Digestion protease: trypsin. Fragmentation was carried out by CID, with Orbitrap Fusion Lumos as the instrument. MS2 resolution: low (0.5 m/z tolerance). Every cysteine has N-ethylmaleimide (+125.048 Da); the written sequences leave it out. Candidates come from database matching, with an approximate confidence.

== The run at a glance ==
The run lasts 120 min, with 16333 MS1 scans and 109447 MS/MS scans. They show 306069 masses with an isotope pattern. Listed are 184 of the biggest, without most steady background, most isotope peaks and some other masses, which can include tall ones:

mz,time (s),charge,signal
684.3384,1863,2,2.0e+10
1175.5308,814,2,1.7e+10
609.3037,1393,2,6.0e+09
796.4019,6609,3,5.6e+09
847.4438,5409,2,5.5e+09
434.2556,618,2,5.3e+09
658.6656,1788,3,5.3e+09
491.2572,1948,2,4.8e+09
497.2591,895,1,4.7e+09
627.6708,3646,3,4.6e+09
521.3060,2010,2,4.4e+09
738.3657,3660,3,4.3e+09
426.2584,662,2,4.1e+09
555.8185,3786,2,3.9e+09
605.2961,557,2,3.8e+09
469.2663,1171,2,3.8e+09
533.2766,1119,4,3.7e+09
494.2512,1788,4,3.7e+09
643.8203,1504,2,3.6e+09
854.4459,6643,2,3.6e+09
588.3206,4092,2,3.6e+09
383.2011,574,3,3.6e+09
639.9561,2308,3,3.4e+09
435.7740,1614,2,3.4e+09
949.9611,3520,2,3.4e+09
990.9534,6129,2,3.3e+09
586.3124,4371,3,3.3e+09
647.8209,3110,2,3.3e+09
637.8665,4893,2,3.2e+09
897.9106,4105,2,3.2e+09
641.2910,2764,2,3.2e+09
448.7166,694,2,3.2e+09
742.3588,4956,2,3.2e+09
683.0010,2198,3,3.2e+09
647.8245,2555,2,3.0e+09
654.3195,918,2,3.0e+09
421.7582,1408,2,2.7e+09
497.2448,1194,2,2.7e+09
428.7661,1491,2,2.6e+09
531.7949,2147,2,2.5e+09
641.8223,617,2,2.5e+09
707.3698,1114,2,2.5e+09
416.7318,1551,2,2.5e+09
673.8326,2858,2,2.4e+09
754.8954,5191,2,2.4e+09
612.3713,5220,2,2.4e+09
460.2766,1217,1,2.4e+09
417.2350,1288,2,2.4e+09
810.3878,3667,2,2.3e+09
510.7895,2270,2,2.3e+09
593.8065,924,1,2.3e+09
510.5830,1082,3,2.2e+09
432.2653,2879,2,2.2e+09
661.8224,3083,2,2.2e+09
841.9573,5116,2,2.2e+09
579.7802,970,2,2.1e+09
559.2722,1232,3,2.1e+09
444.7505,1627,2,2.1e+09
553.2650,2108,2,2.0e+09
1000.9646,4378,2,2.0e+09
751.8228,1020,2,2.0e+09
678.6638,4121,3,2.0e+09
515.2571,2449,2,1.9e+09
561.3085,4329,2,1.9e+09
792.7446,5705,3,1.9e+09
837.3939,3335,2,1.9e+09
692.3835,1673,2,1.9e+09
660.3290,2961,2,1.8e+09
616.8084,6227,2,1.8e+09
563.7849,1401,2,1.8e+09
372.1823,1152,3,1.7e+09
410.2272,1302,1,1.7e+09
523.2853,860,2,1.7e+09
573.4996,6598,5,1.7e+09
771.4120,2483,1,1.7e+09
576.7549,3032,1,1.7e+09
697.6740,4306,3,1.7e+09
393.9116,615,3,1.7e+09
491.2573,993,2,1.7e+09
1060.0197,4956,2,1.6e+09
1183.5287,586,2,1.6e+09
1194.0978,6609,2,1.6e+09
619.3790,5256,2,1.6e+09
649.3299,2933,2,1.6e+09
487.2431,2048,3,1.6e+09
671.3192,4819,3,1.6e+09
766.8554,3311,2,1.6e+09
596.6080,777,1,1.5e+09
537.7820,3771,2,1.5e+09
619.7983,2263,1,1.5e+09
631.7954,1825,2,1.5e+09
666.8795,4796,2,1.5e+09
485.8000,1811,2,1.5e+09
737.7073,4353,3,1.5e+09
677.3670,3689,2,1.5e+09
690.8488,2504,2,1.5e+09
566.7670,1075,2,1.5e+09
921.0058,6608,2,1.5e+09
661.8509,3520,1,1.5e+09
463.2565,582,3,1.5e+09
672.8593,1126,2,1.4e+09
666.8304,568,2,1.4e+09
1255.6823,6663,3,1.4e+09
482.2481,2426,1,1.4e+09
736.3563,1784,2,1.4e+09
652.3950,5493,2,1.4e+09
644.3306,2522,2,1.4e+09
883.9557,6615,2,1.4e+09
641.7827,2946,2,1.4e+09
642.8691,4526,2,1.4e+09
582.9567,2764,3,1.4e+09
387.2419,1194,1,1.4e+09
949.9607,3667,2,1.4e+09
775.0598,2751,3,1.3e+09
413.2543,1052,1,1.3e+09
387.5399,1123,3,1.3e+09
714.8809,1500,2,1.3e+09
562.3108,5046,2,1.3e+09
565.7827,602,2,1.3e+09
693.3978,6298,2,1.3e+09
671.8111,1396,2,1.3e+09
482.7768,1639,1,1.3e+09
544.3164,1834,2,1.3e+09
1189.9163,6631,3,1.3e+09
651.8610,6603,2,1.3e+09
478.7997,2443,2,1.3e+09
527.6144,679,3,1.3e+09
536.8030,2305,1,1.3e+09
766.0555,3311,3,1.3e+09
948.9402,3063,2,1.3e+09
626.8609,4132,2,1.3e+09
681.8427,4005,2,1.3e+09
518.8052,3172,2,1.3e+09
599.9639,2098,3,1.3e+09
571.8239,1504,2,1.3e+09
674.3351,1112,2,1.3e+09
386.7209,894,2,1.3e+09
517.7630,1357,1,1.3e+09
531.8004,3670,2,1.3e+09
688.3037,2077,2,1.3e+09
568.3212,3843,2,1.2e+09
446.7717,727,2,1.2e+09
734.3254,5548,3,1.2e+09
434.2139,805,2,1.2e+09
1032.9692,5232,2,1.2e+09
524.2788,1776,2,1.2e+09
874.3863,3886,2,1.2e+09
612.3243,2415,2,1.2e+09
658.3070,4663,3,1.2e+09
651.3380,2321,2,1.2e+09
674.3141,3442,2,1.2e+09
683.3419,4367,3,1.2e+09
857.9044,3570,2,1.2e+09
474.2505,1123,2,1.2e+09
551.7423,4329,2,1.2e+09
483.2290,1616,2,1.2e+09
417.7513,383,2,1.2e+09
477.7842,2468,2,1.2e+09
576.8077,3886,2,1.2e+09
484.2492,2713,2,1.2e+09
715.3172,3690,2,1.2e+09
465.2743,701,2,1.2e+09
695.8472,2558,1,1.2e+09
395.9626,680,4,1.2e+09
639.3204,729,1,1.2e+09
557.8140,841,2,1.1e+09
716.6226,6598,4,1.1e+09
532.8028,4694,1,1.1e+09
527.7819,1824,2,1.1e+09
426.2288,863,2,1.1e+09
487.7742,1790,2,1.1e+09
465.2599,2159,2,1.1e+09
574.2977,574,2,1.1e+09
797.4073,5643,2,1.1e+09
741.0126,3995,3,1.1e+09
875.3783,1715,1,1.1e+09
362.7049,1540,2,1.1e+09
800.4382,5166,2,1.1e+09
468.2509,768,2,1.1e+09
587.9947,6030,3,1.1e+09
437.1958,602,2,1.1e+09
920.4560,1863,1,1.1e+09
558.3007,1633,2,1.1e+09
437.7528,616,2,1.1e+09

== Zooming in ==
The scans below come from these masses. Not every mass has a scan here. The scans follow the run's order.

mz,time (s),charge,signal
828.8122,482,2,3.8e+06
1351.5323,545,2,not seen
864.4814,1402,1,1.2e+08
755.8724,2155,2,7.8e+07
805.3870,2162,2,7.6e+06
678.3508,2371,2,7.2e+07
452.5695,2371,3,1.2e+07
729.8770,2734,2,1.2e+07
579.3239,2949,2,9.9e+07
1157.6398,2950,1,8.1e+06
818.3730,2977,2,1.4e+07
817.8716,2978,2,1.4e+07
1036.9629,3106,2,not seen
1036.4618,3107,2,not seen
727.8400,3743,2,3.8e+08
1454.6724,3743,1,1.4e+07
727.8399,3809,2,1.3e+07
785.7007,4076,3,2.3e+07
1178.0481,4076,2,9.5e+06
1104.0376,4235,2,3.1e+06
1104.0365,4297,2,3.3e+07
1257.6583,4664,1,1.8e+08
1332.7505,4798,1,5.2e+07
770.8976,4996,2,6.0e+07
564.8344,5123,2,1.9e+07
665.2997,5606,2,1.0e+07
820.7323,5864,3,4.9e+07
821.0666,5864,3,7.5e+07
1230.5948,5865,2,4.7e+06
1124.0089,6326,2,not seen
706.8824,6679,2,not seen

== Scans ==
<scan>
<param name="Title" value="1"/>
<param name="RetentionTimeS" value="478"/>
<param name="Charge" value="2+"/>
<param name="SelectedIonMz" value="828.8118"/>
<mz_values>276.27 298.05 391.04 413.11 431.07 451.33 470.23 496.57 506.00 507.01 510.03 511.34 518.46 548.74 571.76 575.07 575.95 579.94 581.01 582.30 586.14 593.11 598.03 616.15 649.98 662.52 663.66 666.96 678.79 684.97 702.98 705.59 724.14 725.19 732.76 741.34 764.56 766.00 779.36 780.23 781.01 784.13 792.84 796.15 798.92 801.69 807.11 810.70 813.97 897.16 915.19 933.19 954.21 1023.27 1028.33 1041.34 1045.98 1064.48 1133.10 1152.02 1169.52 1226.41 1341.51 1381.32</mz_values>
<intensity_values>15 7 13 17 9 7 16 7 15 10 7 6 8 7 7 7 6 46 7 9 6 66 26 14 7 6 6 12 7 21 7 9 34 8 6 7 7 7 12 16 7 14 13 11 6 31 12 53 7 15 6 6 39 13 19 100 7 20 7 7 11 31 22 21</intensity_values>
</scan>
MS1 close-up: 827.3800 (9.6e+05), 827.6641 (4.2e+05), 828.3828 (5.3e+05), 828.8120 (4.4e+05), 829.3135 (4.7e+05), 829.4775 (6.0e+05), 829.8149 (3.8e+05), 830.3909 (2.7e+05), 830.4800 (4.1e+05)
Candidate peptides:
  EGEDGQSETMSDDEK: confident, 99%
Ion assignments: 1041.34 y9 | 593.11 y5 | 954.21 y8 | 724.14 y6 | 1226.41 y11 | 598.03 b6-H2O | 1341.51 y12 | 1381.32 b13 | 413.11 b4-H2O or y7++ | 506.00 y4 | 616.15 b6 | 391.04 y3 | 1023.27 y9-H2O | 1169.52 y10 | 431.07 b4 | 725.19 y6 isotope | 298.05 b3-H2O | 575.07 y5-H2O | 915.19 b9-H2O | 933.19 b9

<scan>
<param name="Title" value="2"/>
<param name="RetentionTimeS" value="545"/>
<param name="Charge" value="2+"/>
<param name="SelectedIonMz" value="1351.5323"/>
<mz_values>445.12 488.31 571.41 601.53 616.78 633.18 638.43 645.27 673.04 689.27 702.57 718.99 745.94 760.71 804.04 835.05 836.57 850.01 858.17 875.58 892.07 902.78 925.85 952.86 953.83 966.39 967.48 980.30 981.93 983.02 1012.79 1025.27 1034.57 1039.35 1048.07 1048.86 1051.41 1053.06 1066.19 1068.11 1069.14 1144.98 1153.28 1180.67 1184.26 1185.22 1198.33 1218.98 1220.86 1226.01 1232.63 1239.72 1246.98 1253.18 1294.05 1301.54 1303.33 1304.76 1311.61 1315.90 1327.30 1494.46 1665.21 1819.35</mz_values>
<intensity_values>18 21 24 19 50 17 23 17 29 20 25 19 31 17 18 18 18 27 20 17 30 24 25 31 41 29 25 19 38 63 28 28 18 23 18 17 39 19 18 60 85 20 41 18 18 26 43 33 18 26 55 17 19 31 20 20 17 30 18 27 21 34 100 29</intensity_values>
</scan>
Candidate peptides: no reliable match

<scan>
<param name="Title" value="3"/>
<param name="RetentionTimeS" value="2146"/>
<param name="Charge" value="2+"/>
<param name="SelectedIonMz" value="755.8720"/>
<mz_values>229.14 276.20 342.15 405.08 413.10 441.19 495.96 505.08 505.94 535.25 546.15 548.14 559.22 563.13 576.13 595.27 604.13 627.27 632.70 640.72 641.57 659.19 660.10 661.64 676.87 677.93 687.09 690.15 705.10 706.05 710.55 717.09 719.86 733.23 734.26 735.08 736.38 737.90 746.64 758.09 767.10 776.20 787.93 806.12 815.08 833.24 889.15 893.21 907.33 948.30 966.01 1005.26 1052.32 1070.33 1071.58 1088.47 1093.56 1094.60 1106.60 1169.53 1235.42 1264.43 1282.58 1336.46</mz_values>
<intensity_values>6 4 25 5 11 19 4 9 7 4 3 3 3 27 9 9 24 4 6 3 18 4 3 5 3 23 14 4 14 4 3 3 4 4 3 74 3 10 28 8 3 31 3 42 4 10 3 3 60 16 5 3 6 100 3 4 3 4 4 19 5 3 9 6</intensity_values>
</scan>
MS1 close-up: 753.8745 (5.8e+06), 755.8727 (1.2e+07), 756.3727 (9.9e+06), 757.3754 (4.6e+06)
Candidate peptides:
  VELVYTAGDGTETR: confident, 99%
Ion assignments: 1070.33 y10 | 735.08 y7 | 907.33 y9 | 806.12 y8 | 776.20 b7 | 746.64 prec-H2O++ | 563.13 y5 | 342.15 b3 | 604.13 b5 | 677.93 y6 | 441.19 b4 | 1169.53 y11 | 641.57 y12++ | 948.30 b9 | 705.10 b6 | 687.09 b6-H2O | 413.10 a4 | 833.24 b8 | 1282.58 y12 | 576.13 a5 | 758.09 b7-H2O | 229.14 b2 | 1052.32 y10-H2O | 1336.46 b13 | 405.08 y3 | 1235.42 b12 | 706.05 b6 isotope | 1088.47 b11-H2O | 717.09 y7-H2O | 546.15 y5-NH3 | 1264.43 y12-H2O | 1005.26 b10 | 889.15 y9-H2O

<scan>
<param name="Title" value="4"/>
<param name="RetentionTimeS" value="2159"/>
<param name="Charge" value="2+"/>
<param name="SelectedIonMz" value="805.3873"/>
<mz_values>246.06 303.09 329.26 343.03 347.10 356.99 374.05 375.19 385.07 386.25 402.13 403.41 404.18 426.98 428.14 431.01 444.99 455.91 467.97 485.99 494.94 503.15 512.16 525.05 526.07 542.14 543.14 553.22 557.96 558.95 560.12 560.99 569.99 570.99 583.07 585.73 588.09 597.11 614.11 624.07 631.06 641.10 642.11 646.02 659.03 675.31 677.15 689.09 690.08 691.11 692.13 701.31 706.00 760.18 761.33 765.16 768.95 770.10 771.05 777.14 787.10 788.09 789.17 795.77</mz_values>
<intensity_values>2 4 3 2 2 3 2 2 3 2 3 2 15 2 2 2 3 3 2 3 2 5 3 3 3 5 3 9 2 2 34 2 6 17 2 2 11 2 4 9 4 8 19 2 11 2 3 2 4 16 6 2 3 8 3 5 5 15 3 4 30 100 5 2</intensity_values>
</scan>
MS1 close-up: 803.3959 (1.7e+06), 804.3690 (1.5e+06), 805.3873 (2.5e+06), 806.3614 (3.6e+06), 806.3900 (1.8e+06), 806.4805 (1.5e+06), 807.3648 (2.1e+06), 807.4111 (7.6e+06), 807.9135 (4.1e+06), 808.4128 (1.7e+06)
Candidate peptides: unidentified

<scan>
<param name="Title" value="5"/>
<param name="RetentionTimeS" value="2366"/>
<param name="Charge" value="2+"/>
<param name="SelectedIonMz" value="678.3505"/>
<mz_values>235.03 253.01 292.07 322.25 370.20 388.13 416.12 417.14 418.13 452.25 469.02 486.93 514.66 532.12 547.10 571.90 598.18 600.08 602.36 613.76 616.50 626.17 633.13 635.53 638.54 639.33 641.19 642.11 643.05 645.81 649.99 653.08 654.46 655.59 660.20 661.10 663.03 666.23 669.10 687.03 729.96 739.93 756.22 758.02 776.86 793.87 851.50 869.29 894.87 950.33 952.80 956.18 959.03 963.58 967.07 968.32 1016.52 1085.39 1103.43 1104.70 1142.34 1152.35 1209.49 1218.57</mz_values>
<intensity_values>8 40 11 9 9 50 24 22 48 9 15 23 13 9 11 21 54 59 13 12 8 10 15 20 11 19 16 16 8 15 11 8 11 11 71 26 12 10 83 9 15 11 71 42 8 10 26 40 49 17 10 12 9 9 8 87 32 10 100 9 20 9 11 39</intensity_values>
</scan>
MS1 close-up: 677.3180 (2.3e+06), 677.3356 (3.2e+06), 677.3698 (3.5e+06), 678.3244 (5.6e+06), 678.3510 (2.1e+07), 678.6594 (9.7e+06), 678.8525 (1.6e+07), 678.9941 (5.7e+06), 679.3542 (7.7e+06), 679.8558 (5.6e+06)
Candidate peptides:
  HDSFISAPLPSGK: confident, 99%
Ion assignments: 1103.43 y11 | 968.32 b9 | 756.22 y8 | 600.08 b5 | 598.18 y6 | 388.13 y4 | 758.02 b7 | 869.29 y9 | 253.01 b2 | 1218.57 y12 | 1016.52 y10 | 486.93 b4 | 950.33 b9-H2O | 469.02 b4-H2O | 1209.49 b12 | 1085.39 y11-H2O | 1152.35 b11 | 687.03 b6 | 235.03 b2-H2O

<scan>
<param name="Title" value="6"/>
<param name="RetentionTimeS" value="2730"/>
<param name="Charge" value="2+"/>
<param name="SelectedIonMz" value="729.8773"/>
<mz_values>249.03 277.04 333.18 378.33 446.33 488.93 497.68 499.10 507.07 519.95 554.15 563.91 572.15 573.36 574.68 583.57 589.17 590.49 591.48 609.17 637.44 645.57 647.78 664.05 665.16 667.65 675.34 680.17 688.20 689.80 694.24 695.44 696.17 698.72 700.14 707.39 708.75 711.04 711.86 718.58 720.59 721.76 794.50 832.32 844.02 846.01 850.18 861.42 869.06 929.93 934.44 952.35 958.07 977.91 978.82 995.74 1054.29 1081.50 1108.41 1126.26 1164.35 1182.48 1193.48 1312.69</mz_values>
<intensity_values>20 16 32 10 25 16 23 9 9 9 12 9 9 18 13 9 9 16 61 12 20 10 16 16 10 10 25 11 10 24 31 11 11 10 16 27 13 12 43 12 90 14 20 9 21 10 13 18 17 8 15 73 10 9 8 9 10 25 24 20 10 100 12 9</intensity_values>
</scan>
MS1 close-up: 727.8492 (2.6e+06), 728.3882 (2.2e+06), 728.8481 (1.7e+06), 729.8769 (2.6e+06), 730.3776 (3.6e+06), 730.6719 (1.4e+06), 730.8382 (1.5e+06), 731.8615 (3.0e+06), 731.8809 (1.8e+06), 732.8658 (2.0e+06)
Candidate peptides:
  YITEGTNAYISVK: confident, 99%
Ion assignments: 1182.48 y11 | 720.59 prec-H2O++ | 952.35 y9 | 591.48 y11++ or y5-H2O | 333.18 y3 | 446.33 y4 | 1081.50 y10 | 1108.41 b10-H2O | 249.03 a2 | 794.50 y7 | 277.04 b2 | 934.44 y9-H2O | 850.18 b8 | 609.17 y5 | 680.17 y6 | 378.33 b3 | 507.07 b4 | 1312.69 b12 | 832.32 b8-H2O

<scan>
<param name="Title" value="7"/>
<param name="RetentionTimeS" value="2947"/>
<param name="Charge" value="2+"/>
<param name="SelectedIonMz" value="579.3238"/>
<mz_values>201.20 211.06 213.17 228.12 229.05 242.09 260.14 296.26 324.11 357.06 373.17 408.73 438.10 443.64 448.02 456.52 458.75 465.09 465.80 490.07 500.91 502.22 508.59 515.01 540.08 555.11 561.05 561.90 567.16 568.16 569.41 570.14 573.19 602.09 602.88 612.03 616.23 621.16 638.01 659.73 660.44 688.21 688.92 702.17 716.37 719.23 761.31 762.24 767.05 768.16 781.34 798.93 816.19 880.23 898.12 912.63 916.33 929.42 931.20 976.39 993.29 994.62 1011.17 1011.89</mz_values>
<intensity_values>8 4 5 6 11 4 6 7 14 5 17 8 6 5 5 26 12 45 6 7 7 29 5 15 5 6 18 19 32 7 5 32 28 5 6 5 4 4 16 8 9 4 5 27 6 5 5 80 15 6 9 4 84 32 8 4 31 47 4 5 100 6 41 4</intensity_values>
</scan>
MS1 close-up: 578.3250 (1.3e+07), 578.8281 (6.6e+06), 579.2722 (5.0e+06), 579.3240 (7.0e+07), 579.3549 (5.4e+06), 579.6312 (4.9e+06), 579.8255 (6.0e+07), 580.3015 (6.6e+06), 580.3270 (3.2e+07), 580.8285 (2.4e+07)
Candidate peptides:
  EVINEAELIK: confident, 99%
Ion assignments: 816.19 y7 | 929.42 y8 | 465.09 y8++ | 570.14 prec-H2O++ | 567.16 b5-H2O | 502.22 y4 | 573.19 y5 | 702.17 y6 | 373.17 y3 | 515.01 y9++ | 324.11 b3-H2O | 229.05 b2 | 408.73 y7++ | 898.12 b8 | 201.20 a2 | 438.10 b4-H2O | 260.14 y2 | 211.06 b2-H2O | 242.09 y2-H2O

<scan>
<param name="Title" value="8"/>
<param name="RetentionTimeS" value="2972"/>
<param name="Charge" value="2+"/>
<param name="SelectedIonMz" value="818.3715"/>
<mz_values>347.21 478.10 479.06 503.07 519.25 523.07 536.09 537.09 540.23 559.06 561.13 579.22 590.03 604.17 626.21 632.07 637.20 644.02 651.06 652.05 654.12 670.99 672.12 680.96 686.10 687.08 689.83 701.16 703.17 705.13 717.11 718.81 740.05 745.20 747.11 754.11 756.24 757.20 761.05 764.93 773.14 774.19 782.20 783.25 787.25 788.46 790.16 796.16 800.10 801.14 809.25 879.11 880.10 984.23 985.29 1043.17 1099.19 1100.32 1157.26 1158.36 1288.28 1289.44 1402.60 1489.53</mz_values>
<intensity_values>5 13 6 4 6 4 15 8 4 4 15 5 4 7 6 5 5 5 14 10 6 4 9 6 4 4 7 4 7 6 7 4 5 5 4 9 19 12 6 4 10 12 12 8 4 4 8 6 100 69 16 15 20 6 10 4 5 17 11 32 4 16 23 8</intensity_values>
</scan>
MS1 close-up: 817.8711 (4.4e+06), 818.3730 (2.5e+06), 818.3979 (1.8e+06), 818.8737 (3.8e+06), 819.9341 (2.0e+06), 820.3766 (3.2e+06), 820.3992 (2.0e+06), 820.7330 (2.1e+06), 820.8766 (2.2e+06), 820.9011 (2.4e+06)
Candidate peptides:
  RTYDDLDYDMLSK isolated at M+1: confident, 99%
Ion assignments: 756.24 y6 | 879.11 b7 | 536.09 b4 | 651.06 b5 | 478.10 y4 | 1157.26 b9 | 984.23 y8 | 479.06 y4 isotope | 347.21 y3 | 1099.19 y9 | 1288.28 b10 | 747.11 b6-NH3

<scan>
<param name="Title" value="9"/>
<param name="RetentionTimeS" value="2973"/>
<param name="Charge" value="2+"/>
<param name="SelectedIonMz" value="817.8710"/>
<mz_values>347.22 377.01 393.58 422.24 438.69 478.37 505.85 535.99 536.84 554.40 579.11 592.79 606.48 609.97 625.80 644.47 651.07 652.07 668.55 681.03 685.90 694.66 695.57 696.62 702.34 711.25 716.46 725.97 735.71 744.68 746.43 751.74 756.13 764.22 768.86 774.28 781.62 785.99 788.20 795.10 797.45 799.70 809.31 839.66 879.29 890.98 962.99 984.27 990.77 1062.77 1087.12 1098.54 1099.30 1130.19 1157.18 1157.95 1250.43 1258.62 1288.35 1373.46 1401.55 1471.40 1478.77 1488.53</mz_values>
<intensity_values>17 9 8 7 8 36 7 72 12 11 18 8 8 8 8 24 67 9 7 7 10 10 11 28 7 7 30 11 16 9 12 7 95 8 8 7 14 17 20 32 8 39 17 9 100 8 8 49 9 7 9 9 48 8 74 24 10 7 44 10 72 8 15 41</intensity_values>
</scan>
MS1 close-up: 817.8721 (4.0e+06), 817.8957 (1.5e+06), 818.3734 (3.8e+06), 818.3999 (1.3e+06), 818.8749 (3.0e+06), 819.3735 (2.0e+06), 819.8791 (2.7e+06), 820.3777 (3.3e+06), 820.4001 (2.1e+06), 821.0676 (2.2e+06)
Candidate peptides:
  RTYDDLDYDMLSK: confident, 99%
Ion assignments: 879.29 b7 | 756.13 y6 | 1157.18 b9 | 1401.55 b11 | 535.99 b4 | 651.07 b5 | 984.27 y8 | 1099.30 y9 | 1288.35 b10 | 1488.53 b12 | 478.37 y4 | 579.11 b9++ | 347.22 y3 | 536.84 b4 isotope | 1373.46 a11 | 652.07 b5 isotope | 744.68 b12++ | 764.22 b6 | 1471.40 b12-NH3

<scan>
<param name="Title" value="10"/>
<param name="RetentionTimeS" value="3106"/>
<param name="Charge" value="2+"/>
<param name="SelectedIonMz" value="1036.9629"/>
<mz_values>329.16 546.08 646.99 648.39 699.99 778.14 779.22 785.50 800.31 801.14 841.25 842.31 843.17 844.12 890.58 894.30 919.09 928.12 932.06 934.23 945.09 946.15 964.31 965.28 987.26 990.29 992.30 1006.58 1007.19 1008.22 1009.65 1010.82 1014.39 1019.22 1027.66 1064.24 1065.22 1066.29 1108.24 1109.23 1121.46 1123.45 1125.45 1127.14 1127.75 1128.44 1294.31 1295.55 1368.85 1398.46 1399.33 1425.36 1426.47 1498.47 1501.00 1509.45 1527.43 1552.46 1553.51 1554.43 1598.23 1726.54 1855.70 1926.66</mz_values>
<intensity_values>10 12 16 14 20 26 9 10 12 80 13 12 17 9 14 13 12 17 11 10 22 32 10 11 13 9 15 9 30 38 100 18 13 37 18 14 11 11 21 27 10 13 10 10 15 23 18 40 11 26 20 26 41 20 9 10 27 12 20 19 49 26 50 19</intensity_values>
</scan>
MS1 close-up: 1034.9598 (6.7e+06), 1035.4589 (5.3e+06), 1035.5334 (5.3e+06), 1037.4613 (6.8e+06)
Candidate peptides:
  VWADSDRDYWMTAQEAK isolated at M+1: fairly confident, 85%
  VWADSDRDYWMTAQ[Deamidated]EAK: doubtful, 15%
The extra dalton could be deamidation or an isotope peak.
Ion assignments (best match): 801.14 y13++ | 1425.36 b11 | 778.14 y7 | 1398.46 y11 | 945.09 b8 | 1108.24 b9 | 1399.33 y11 isotope | 1498.47 a12 | 1294.31 b10 | 987.26 y16++ | 546.08 y5 | 964.31 y8 | 1509.45 b12-NH3 | 779.22 y7 isotope

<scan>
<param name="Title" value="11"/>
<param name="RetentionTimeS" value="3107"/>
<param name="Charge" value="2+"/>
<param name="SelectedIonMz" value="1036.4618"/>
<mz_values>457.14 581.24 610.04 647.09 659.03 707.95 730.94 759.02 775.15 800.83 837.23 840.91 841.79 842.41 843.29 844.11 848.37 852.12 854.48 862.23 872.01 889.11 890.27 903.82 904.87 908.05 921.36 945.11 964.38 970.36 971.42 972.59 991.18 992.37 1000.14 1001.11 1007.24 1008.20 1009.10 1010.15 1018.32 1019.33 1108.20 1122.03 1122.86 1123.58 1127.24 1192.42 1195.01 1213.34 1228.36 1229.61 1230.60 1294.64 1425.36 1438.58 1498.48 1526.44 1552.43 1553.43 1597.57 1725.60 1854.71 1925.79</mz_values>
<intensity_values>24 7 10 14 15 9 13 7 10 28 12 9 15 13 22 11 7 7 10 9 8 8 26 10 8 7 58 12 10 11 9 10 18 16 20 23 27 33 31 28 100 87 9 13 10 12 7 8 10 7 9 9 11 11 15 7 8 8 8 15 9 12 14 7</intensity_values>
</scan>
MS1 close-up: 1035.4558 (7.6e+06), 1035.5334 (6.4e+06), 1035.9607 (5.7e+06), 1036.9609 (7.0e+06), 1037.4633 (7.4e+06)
Candidate peptides:
  VWADSDRDYWMTAQEAK: fairly confident, 90%
Ion assignments: 800.83 y13++ | 457.14 y4-H2O | 1425.36 b11 | 647.09 y6 | 1854.71 b15 | 1725.60 b14 | 945.11 b8 | 1294.64 b10 | 964.38 y8 | 1597.57 b13 | 1108.20 b9 | 1498.48 a12 | 1526.44 b12 | 1925.79 b16 | 1127.24 y9

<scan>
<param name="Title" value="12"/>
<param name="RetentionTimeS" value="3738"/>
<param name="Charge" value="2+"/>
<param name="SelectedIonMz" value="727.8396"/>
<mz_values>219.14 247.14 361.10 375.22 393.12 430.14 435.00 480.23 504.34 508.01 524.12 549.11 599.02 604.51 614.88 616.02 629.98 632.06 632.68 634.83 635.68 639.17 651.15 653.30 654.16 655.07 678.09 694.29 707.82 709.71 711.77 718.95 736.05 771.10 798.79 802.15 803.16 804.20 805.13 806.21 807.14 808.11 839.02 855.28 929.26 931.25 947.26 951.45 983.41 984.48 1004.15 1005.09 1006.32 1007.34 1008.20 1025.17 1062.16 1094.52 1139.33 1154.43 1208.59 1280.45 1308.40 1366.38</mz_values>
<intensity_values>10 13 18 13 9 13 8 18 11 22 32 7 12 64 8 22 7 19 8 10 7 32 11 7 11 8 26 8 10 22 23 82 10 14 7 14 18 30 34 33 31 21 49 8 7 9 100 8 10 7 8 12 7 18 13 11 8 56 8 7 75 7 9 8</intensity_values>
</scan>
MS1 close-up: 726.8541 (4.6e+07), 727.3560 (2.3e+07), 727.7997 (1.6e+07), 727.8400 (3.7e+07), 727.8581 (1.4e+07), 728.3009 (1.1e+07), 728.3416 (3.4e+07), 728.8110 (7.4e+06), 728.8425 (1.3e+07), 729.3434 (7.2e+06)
Candidate peptides:
  VFNFCSQETVR: confident, 99%
Ion assignments: 947.26 y7 | 718.95 prec-H2O++ | 1208.59 y9 | 604.51 y9++ | 1094.52 y8 | 805.13 b6-H2O | 678.09 y10++ | 508.01 b4 | 632.06 y5 | 361.10 b3 | 480.23 a4 | 247.14 b2 | 375.22 y3 | 504.34 y4 | 219.14 a2 | 736.05 b5 | 951.45 b7 | 1062.16 b8-H2O | 1280.45 b10 | 929.26 y7-H2O

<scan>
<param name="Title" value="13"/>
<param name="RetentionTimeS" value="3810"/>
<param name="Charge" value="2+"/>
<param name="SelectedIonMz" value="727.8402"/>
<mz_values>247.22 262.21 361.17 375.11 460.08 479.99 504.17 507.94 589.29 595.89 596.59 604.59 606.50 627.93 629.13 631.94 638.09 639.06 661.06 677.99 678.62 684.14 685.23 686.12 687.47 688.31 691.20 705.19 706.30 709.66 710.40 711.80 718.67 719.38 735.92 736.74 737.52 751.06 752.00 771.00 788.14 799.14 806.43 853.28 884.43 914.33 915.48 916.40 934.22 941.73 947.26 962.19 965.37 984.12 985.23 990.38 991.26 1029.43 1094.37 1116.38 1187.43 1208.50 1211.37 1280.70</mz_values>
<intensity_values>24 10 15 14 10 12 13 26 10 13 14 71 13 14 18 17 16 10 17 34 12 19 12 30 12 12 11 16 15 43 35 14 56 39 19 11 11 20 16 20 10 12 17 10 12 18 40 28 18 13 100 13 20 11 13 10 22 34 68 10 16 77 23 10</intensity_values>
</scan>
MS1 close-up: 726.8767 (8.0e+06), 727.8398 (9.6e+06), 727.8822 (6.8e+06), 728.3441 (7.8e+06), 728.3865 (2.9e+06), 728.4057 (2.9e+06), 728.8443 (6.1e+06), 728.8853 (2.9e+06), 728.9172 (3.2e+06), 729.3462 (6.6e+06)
Same precursor as scan 12. Recurring here: that scan's b4, y3, y4, y7, y8, y9, y9++ and y10++.
Candidate peptides:
  VFNFCSQETVR: confident, 99%
Ion assignments: 947.26 y7 | 1208.50 y9 | 604.59 y9++ | 1094.37 y8 | 718.67 prec-H2O++ | 677.99 y10++ | 507.94 b4 | 247.22 b2 | 934.22 b7-NH3 | 361.17 b3 | 375.11 y3 | 504.17 y4

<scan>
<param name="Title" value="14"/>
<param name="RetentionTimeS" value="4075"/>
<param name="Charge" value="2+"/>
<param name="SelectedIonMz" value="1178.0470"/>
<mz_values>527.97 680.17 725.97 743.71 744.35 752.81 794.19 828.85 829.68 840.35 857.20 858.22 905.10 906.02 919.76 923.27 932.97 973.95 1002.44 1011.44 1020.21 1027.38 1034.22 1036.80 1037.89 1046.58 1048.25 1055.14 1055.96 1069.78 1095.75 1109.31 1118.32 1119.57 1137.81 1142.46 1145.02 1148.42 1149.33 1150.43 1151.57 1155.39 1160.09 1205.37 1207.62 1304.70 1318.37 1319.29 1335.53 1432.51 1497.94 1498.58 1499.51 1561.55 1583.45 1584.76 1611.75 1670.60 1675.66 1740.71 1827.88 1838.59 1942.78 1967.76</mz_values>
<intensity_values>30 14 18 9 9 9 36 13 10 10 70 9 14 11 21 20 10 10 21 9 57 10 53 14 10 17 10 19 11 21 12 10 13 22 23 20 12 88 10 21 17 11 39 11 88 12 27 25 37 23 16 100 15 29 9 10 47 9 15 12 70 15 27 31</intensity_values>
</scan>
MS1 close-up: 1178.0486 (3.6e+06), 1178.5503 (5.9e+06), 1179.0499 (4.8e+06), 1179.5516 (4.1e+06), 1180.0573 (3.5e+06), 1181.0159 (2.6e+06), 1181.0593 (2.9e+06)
Candidate peptides:
  HQFDSEIYQGNLENYEAAVK: confident, 99%
Ion assignments: 1498.58 y13 | 1207.62 y11 | 1148.42 b9 | 857.20 b7 | 1827.88 y16 | 1020.21 b8 | 1611.75 y14 | 1335.53 y12 | 794.19 y7 | 1967.76 b16 | 527.97 b4 | 1561.55 b13 | 1942.78 y17 | 1432.51 b12 | 1002.44 b8-H2O | 1150.43 y10 | 923.27 y8 | 725.97 b6-H2O | 1151.57 y10 isotope | 1499.51 y13 isotope | 1838.59 b15 | 1675.66 b14 | 680.17 y6 | 1740.71 y15 | 1205.37 b10 | 840.35 b7-NH3 | 1109.31 y19++ | 1149.33 b9 isotope | 858.22 b7 isotope | 744.35 b6

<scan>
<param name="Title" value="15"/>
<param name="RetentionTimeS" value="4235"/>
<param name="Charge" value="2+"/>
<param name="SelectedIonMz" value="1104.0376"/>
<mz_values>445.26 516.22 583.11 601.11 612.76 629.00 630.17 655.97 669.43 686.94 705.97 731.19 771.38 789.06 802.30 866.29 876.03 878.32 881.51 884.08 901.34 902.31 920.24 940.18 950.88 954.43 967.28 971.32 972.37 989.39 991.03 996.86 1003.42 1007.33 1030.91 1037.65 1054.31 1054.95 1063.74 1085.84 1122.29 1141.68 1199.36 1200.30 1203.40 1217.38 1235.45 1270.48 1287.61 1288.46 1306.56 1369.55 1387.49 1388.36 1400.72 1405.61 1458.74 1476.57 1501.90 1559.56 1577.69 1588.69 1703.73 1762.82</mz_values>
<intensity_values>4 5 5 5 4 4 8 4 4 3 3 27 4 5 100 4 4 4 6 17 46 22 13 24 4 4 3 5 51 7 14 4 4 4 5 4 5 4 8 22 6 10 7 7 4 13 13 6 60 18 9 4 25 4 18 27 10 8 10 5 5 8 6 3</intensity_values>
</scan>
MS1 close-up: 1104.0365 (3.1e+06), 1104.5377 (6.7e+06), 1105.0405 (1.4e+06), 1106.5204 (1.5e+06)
Candidate peptides:
  SGETEDSTISDIAVATNAGQIK: confident, 99%
Ion assignments: 802.30 y8 | 1287.61 y13 | 972.37 y10 | 901.34 y9 | 731.19 y7 | 1405.61 b14 | 1387.49 b14-H2O | 1400.72 y14 | 920.24 b9 | 1217.38 b12-H2O | 1235.45 b12 | 1501.90 y15 | 1458.74 b15-H2O | 1306.56 b13 | 1476.57 b15 | 630.17 y6 | 1588.69 y16 | 989.39 b10-H2O | 1122.29 b11 | 1703.73 y17 | 1270.48 y13-NH3 | 516.22 y5 | 1577.69 b16 | 789.06 b8-H2O | 1559.56 b16-H2O | 601.11 b6-H2O | 954.43 y10-H2O | 445.26 y4 | 1007.33 b10 | 1388.36 b14-H2O isotope | 705.97 b7 | 1762.82 b18

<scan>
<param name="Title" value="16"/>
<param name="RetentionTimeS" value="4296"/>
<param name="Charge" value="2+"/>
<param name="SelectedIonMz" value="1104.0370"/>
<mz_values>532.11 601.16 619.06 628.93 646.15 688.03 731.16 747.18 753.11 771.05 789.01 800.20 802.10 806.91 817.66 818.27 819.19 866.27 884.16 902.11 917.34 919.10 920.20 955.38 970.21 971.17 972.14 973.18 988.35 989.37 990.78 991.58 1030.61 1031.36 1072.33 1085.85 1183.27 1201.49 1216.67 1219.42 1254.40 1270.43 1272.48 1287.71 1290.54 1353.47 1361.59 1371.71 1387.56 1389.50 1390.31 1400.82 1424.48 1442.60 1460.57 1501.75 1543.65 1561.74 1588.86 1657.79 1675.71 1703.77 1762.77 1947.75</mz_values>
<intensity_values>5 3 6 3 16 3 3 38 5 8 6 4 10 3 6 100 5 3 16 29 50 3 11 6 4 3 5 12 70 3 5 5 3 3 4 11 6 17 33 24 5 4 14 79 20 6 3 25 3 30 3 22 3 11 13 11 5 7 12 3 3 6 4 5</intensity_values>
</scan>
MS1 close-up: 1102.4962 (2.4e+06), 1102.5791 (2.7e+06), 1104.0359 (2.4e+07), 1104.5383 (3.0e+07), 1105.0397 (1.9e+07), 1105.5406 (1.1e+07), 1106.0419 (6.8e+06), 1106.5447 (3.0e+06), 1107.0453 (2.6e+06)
Same precursor as scan 15. Shared peaks include scan 15's b9, b18, y13, y14, y15, y16 and y17.
Candidate peptides:
  SGETEDSTISDIAVATNAGQIK: confident, 99%
Ion assignments: 1287.71 y13 | 917.34 y18++ | 1400.82 y14 | 1588.86 y16 | 1085.85 y11 | 1501.75 y15 | 920.20 b9 | 955.38 y10-NH3 | 619.06 b6 | 1703.77 y17 | 1947.75 b20 | 1762.77 b18 | 1387.56 b14-H2O

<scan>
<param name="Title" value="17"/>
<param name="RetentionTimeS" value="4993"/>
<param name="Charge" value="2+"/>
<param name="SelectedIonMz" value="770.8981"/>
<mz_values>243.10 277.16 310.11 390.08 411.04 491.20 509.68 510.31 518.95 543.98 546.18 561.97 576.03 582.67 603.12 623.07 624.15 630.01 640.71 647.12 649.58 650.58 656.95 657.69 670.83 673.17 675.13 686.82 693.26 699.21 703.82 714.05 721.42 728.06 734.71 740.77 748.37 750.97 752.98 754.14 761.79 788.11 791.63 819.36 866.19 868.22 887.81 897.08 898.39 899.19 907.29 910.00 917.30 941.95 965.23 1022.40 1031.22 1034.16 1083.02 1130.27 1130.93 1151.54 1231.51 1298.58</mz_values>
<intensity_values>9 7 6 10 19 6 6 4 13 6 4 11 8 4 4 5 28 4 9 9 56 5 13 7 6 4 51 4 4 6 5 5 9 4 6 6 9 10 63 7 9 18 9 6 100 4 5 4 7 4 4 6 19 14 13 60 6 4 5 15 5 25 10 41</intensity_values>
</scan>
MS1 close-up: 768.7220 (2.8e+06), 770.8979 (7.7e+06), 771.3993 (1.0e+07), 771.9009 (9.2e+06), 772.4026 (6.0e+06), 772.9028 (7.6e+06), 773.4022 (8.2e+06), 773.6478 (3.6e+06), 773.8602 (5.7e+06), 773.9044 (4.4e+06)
Candidate peptides:
  IEFEGVIENVTYK: confident, 99%
Ion assignments: 866.19 y7 | 752.98 y6 | 1022.40 y9 | 649.58 y11++ | 675.13 b6 | 1298.58 y11 | 624.15 y5 | 1151.54 y10 | 917.30 b8 | 411.04 y3 | 788.11 b7 | 1130.27 b10 | 965.23 y8 | 518.95 b4 | 1231.51 b11 | 390.08 b3 | 761.79 prec-H2O++ | 243.10 b2 | 640.71 y11-H2O++ | 647.12 a6 | 576.03 b5 | 754.14 y6 isotope | 1031.22 b9 | 310.11 y2 | 491.20 a4 | 510.31 y4

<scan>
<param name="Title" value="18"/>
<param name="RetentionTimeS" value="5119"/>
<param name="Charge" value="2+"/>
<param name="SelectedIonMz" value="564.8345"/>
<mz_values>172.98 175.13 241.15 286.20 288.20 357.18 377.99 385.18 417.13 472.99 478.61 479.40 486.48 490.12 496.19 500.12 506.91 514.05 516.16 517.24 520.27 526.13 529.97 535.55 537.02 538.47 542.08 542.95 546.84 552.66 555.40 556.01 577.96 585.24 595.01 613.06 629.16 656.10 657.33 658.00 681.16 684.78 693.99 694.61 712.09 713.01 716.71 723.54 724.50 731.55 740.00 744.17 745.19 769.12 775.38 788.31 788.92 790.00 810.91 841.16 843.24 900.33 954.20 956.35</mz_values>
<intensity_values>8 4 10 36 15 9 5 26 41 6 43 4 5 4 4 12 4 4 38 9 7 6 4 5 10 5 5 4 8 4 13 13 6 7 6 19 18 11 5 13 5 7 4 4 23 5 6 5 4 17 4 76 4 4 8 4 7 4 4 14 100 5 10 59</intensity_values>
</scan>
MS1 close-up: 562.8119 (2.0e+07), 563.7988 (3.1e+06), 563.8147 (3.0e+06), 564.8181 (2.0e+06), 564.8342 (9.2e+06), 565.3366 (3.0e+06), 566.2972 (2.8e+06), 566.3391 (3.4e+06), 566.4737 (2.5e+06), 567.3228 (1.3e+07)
Candidate peptides:
  TAIVDLVELR: confident, 99%
Ion assignments: 843.24 y7 | 744.17 y6 | 956.35 y8 | 478.61 y8++ | 417.13 y3 | 516.16 y4 | 286.20 b3 | 385.18 b4 | 712.09 b7 | 613.06 b6 | 629.16 y5 | 288.20 y2 | 841.16 b8 | 555.40 prec-H2O++ | 500.12 b5 | 954.20 b9 | 357.18 a4 | 517.24 y4 isotope | 172.98 b2 | 595.01 b6-H2O | 713.01 b7 isotope | 745.19 y6 isotope

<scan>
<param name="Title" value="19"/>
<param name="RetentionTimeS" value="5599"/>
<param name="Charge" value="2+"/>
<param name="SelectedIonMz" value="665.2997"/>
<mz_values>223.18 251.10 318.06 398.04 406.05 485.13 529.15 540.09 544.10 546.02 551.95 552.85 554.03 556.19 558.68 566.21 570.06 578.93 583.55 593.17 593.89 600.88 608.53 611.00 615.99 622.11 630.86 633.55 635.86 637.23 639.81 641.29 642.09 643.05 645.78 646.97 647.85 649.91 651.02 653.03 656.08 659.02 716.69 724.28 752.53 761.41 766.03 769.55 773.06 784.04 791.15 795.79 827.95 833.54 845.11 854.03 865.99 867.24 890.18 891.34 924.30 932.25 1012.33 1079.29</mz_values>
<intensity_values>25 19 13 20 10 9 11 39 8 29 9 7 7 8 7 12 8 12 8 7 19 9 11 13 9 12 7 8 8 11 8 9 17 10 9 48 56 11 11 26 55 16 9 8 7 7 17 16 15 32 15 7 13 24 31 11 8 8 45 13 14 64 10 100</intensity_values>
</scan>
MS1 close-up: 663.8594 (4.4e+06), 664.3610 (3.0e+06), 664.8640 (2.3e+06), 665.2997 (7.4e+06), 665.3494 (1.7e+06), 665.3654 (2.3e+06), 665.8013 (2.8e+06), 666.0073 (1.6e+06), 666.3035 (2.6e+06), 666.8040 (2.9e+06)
Candidate peptides:
  SYFSWLCGNK: confident, 99%
Ion assignments: 1079.29 y8 | 932.25 y7 | 656.08 prec-H2O++ | 540.09 y8++ | 784.04 b6 | 845.11 y6 | 546.02 y4 | 653.03 b5-H2O | 398.04 b3 | 251.10 b2 | 766.03 b6-H2O | 642.09 y5-NH3 | 659.02 y5 | 318.06 y3 | 1012.33 b7 | 485.13 b4

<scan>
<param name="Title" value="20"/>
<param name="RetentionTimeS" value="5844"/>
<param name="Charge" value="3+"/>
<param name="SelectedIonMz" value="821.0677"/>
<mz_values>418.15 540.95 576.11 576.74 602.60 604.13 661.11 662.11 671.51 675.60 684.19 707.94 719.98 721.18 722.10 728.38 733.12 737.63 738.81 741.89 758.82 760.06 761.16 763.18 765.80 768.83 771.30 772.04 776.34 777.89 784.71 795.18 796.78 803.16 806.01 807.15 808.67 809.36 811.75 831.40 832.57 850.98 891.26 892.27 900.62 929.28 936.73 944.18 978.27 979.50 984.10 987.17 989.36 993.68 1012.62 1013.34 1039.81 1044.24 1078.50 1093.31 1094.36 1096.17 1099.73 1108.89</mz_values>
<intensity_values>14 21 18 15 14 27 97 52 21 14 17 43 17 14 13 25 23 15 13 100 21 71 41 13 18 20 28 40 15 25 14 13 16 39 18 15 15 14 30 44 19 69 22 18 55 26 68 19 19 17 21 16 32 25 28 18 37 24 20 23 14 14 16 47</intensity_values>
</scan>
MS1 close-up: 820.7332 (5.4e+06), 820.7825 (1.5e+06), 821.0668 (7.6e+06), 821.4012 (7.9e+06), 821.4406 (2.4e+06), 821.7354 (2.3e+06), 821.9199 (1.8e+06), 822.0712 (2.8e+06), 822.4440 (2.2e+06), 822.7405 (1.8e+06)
Candidate peptides:
  FPETNPWAHASEDFAVGSVITGK isolated at M+1: confident, 99%
Ion assignments: 741.89 b13++ | 661.11 y7 | 760.06 y8 | 850.98 b15++ | 936.73 y18++ | 900.62 b16++ | 662.11 y7 isotope | 1108.89 y21++ | 831.40 y9 | 761.16 y8 isotope | 604.13 y6 | 993.68 y19++ | 1093.31 y11 | 1078.50 b20++ | 832.57 y9 isotope | 978.27 y10 | 576.11 b10++ | 684.19 b12++ | 1094.36 y11 isotope | 418.15 y4

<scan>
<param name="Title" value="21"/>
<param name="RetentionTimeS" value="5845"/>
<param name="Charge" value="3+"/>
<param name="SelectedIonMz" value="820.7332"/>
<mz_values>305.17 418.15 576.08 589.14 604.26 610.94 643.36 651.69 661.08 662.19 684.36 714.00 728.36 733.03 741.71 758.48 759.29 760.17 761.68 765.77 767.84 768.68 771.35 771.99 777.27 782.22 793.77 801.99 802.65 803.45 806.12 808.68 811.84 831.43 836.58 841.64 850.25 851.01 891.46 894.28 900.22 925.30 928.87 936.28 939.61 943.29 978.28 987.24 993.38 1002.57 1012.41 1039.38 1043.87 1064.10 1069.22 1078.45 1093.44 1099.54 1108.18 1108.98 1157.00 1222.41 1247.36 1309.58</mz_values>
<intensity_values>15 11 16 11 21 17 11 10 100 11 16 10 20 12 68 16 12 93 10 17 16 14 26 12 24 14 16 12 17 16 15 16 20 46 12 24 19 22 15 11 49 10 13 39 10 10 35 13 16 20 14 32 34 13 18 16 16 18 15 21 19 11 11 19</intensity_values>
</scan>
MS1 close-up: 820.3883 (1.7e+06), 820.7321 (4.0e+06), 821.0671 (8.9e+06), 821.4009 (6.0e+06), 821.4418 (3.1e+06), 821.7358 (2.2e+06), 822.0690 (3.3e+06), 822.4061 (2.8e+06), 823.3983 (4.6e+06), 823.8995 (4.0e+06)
Candidate peptides:
  FPETNPWAHASEDFAVGSVITGK: confident, 99%
Ion assignments: 661.08 y7 | 760.17 y8 | 741.71 b13++ | 900.22 b16++ | 831.43 y9 | 936.28 y18++ | 978.28 y10 | 1043.87 y20++ | 851.01 b15++ | 604.26 y6 | 1309.58 y13 | 1157.00 y22++ | 1093.44 y11 | 1078.45 b20++ | 684.36 b12++ | 576.08 b10++ | 993.38 y19++ | 891.46 b16-H2O++ | 305.17 y3 | 928.87 b17++ | 662.19 y7 isotope | 418.15 y4 | 589.14 b5 | 1222.41 y12 | 925.30 b8-H2O | 943.29 b8

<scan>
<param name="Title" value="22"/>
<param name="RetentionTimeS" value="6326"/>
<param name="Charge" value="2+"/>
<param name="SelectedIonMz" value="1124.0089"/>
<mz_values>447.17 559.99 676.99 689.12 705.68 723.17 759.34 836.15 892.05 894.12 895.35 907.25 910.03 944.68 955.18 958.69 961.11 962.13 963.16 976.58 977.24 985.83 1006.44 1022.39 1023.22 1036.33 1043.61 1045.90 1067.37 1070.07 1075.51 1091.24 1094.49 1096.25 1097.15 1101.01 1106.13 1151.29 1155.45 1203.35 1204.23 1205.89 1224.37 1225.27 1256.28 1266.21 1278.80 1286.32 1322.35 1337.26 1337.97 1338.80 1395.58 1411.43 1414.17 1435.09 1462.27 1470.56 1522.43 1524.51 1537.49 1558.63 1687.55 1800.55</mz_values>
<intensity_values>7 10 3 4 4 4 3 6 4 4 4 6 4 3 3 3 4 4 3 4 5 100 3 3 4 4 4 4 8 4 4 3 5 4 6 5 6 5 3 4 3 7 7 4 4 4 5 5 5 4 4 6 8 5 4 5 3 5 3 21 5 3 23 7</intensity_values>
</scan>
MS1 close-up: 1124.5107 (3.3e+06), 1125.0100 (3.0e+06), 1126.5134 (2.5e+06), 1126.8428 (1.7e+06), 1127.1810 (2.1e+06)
Candidate peptides:
  LYPSVYEEDDEAFEIWNK: confident, 99%
Ion assignments: 985.83 y16++ | 1687.55 y13 or b14 | 1524.51 y12 | 559.99 y4 or b5 | 1395.58 y11 | 1067.37 y17++ | 1800.55 b15 | 447.17 y3 | 836.15 y6 | 907.25 y7 | 1151.29 y9 | 1411.43 b12 | 1322.35 b11-H2O | 689.12 y5 | 723.17 b6 | 1096.25 b9 | 1036.33 y8 | 1558.63 b13

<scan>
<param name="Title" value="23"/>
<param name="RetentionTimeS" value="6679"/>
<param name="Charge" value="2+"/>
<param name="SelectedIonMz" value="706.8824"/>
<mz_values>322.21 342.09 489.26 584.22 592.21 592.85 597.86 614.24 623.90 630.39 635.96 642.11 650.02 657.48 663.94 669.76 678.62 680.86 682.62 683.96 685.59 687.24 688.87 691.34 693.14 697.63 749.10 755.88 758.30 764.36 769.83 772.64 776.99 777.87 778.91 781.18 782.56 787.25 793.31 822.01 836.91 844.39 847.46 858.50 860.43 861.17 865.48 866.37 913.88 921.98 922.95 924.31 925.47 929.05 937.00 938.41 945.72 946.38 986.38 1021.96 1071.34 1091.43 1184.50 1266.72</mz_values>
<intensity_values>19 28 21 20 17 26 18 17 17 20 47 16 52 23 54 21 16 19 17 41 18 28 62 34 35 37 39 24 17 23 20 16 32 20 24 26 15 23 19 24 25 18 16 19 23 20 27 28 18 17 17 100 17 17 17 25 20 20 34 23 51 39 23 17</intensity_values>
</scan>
Candidate peptides:
  DILFFIDNIFR: confident, 99%
Ion assignments: 924.31 y7 | 663.94 y5 | 1071.34 y8 | 635.96 b5 | 749.10 b6 | 1091.43 b9 | 697.63 prec-H2O++ | 776.99 y6 | 342.09 b3 | 592.85 y9++ | 1184.50 y9 | 489.26 b4 | 777.87 y6 isotope | 925.47 y7 isotope

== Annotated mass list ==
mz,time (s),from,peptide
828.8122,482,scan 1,EGEDGQSETMSDDEK
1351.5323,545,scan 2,not assigned
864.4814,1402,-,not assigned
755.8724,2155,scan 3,VELVYTAGDGTETR
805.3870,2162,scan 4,not assigned
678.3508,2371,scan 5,HDSFISAPLPSGK
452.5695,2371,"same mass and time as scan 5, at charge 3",HDSFISAPLPSGK
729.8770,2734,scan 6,YITEGTNAYISVK
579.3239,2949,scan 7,EVINEAELIK
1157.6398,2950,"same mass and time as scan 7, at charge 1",EVINEAELIK
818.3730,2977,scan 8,RTYDDLDYDMLSK isolated at M+1
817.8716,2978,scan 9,RTYDDLDYDMLSK
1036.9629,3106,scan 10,VWADSDRDYWMTAQEAK isolated at M+1
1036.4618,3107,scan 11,VWADSDRDYWMTAQEAK
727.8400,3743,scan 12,VFNFCSQETVR
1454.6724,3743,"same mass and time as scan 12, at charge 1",VFNFCSQETVR
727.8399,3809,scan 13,VFNFCSQETVR
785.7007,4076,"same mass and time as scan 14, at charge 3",HQFDSEIYQGNLENYEAAVK
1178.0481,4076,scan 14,HQFDSEIYQGNLENYEAAVK
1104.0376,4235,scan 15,SGETEDSTISDIAVATNAGQIK
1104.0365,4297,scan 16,SGETEDSTISDIAVATNAGQIK
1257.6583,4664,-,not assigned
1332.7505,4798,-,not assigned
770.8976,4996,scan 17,IEFEGVIENVTYK
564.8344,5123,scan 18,TAIVDLVELR
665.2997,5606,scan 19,SYFSWLCGNK
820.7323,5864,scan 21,FPETNPWAHASEDFAVGSVITGK
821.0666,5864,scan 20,FPETNPWAHASEDFAVGSVITGK isolated at M+1
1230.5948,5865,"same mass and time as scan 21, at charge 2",FPETNPWAHASEDFAVGSVITGK
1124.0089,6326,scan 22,LYPSVYEEDDEAFEIWNK
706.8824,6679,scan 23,DILFFIDNIFR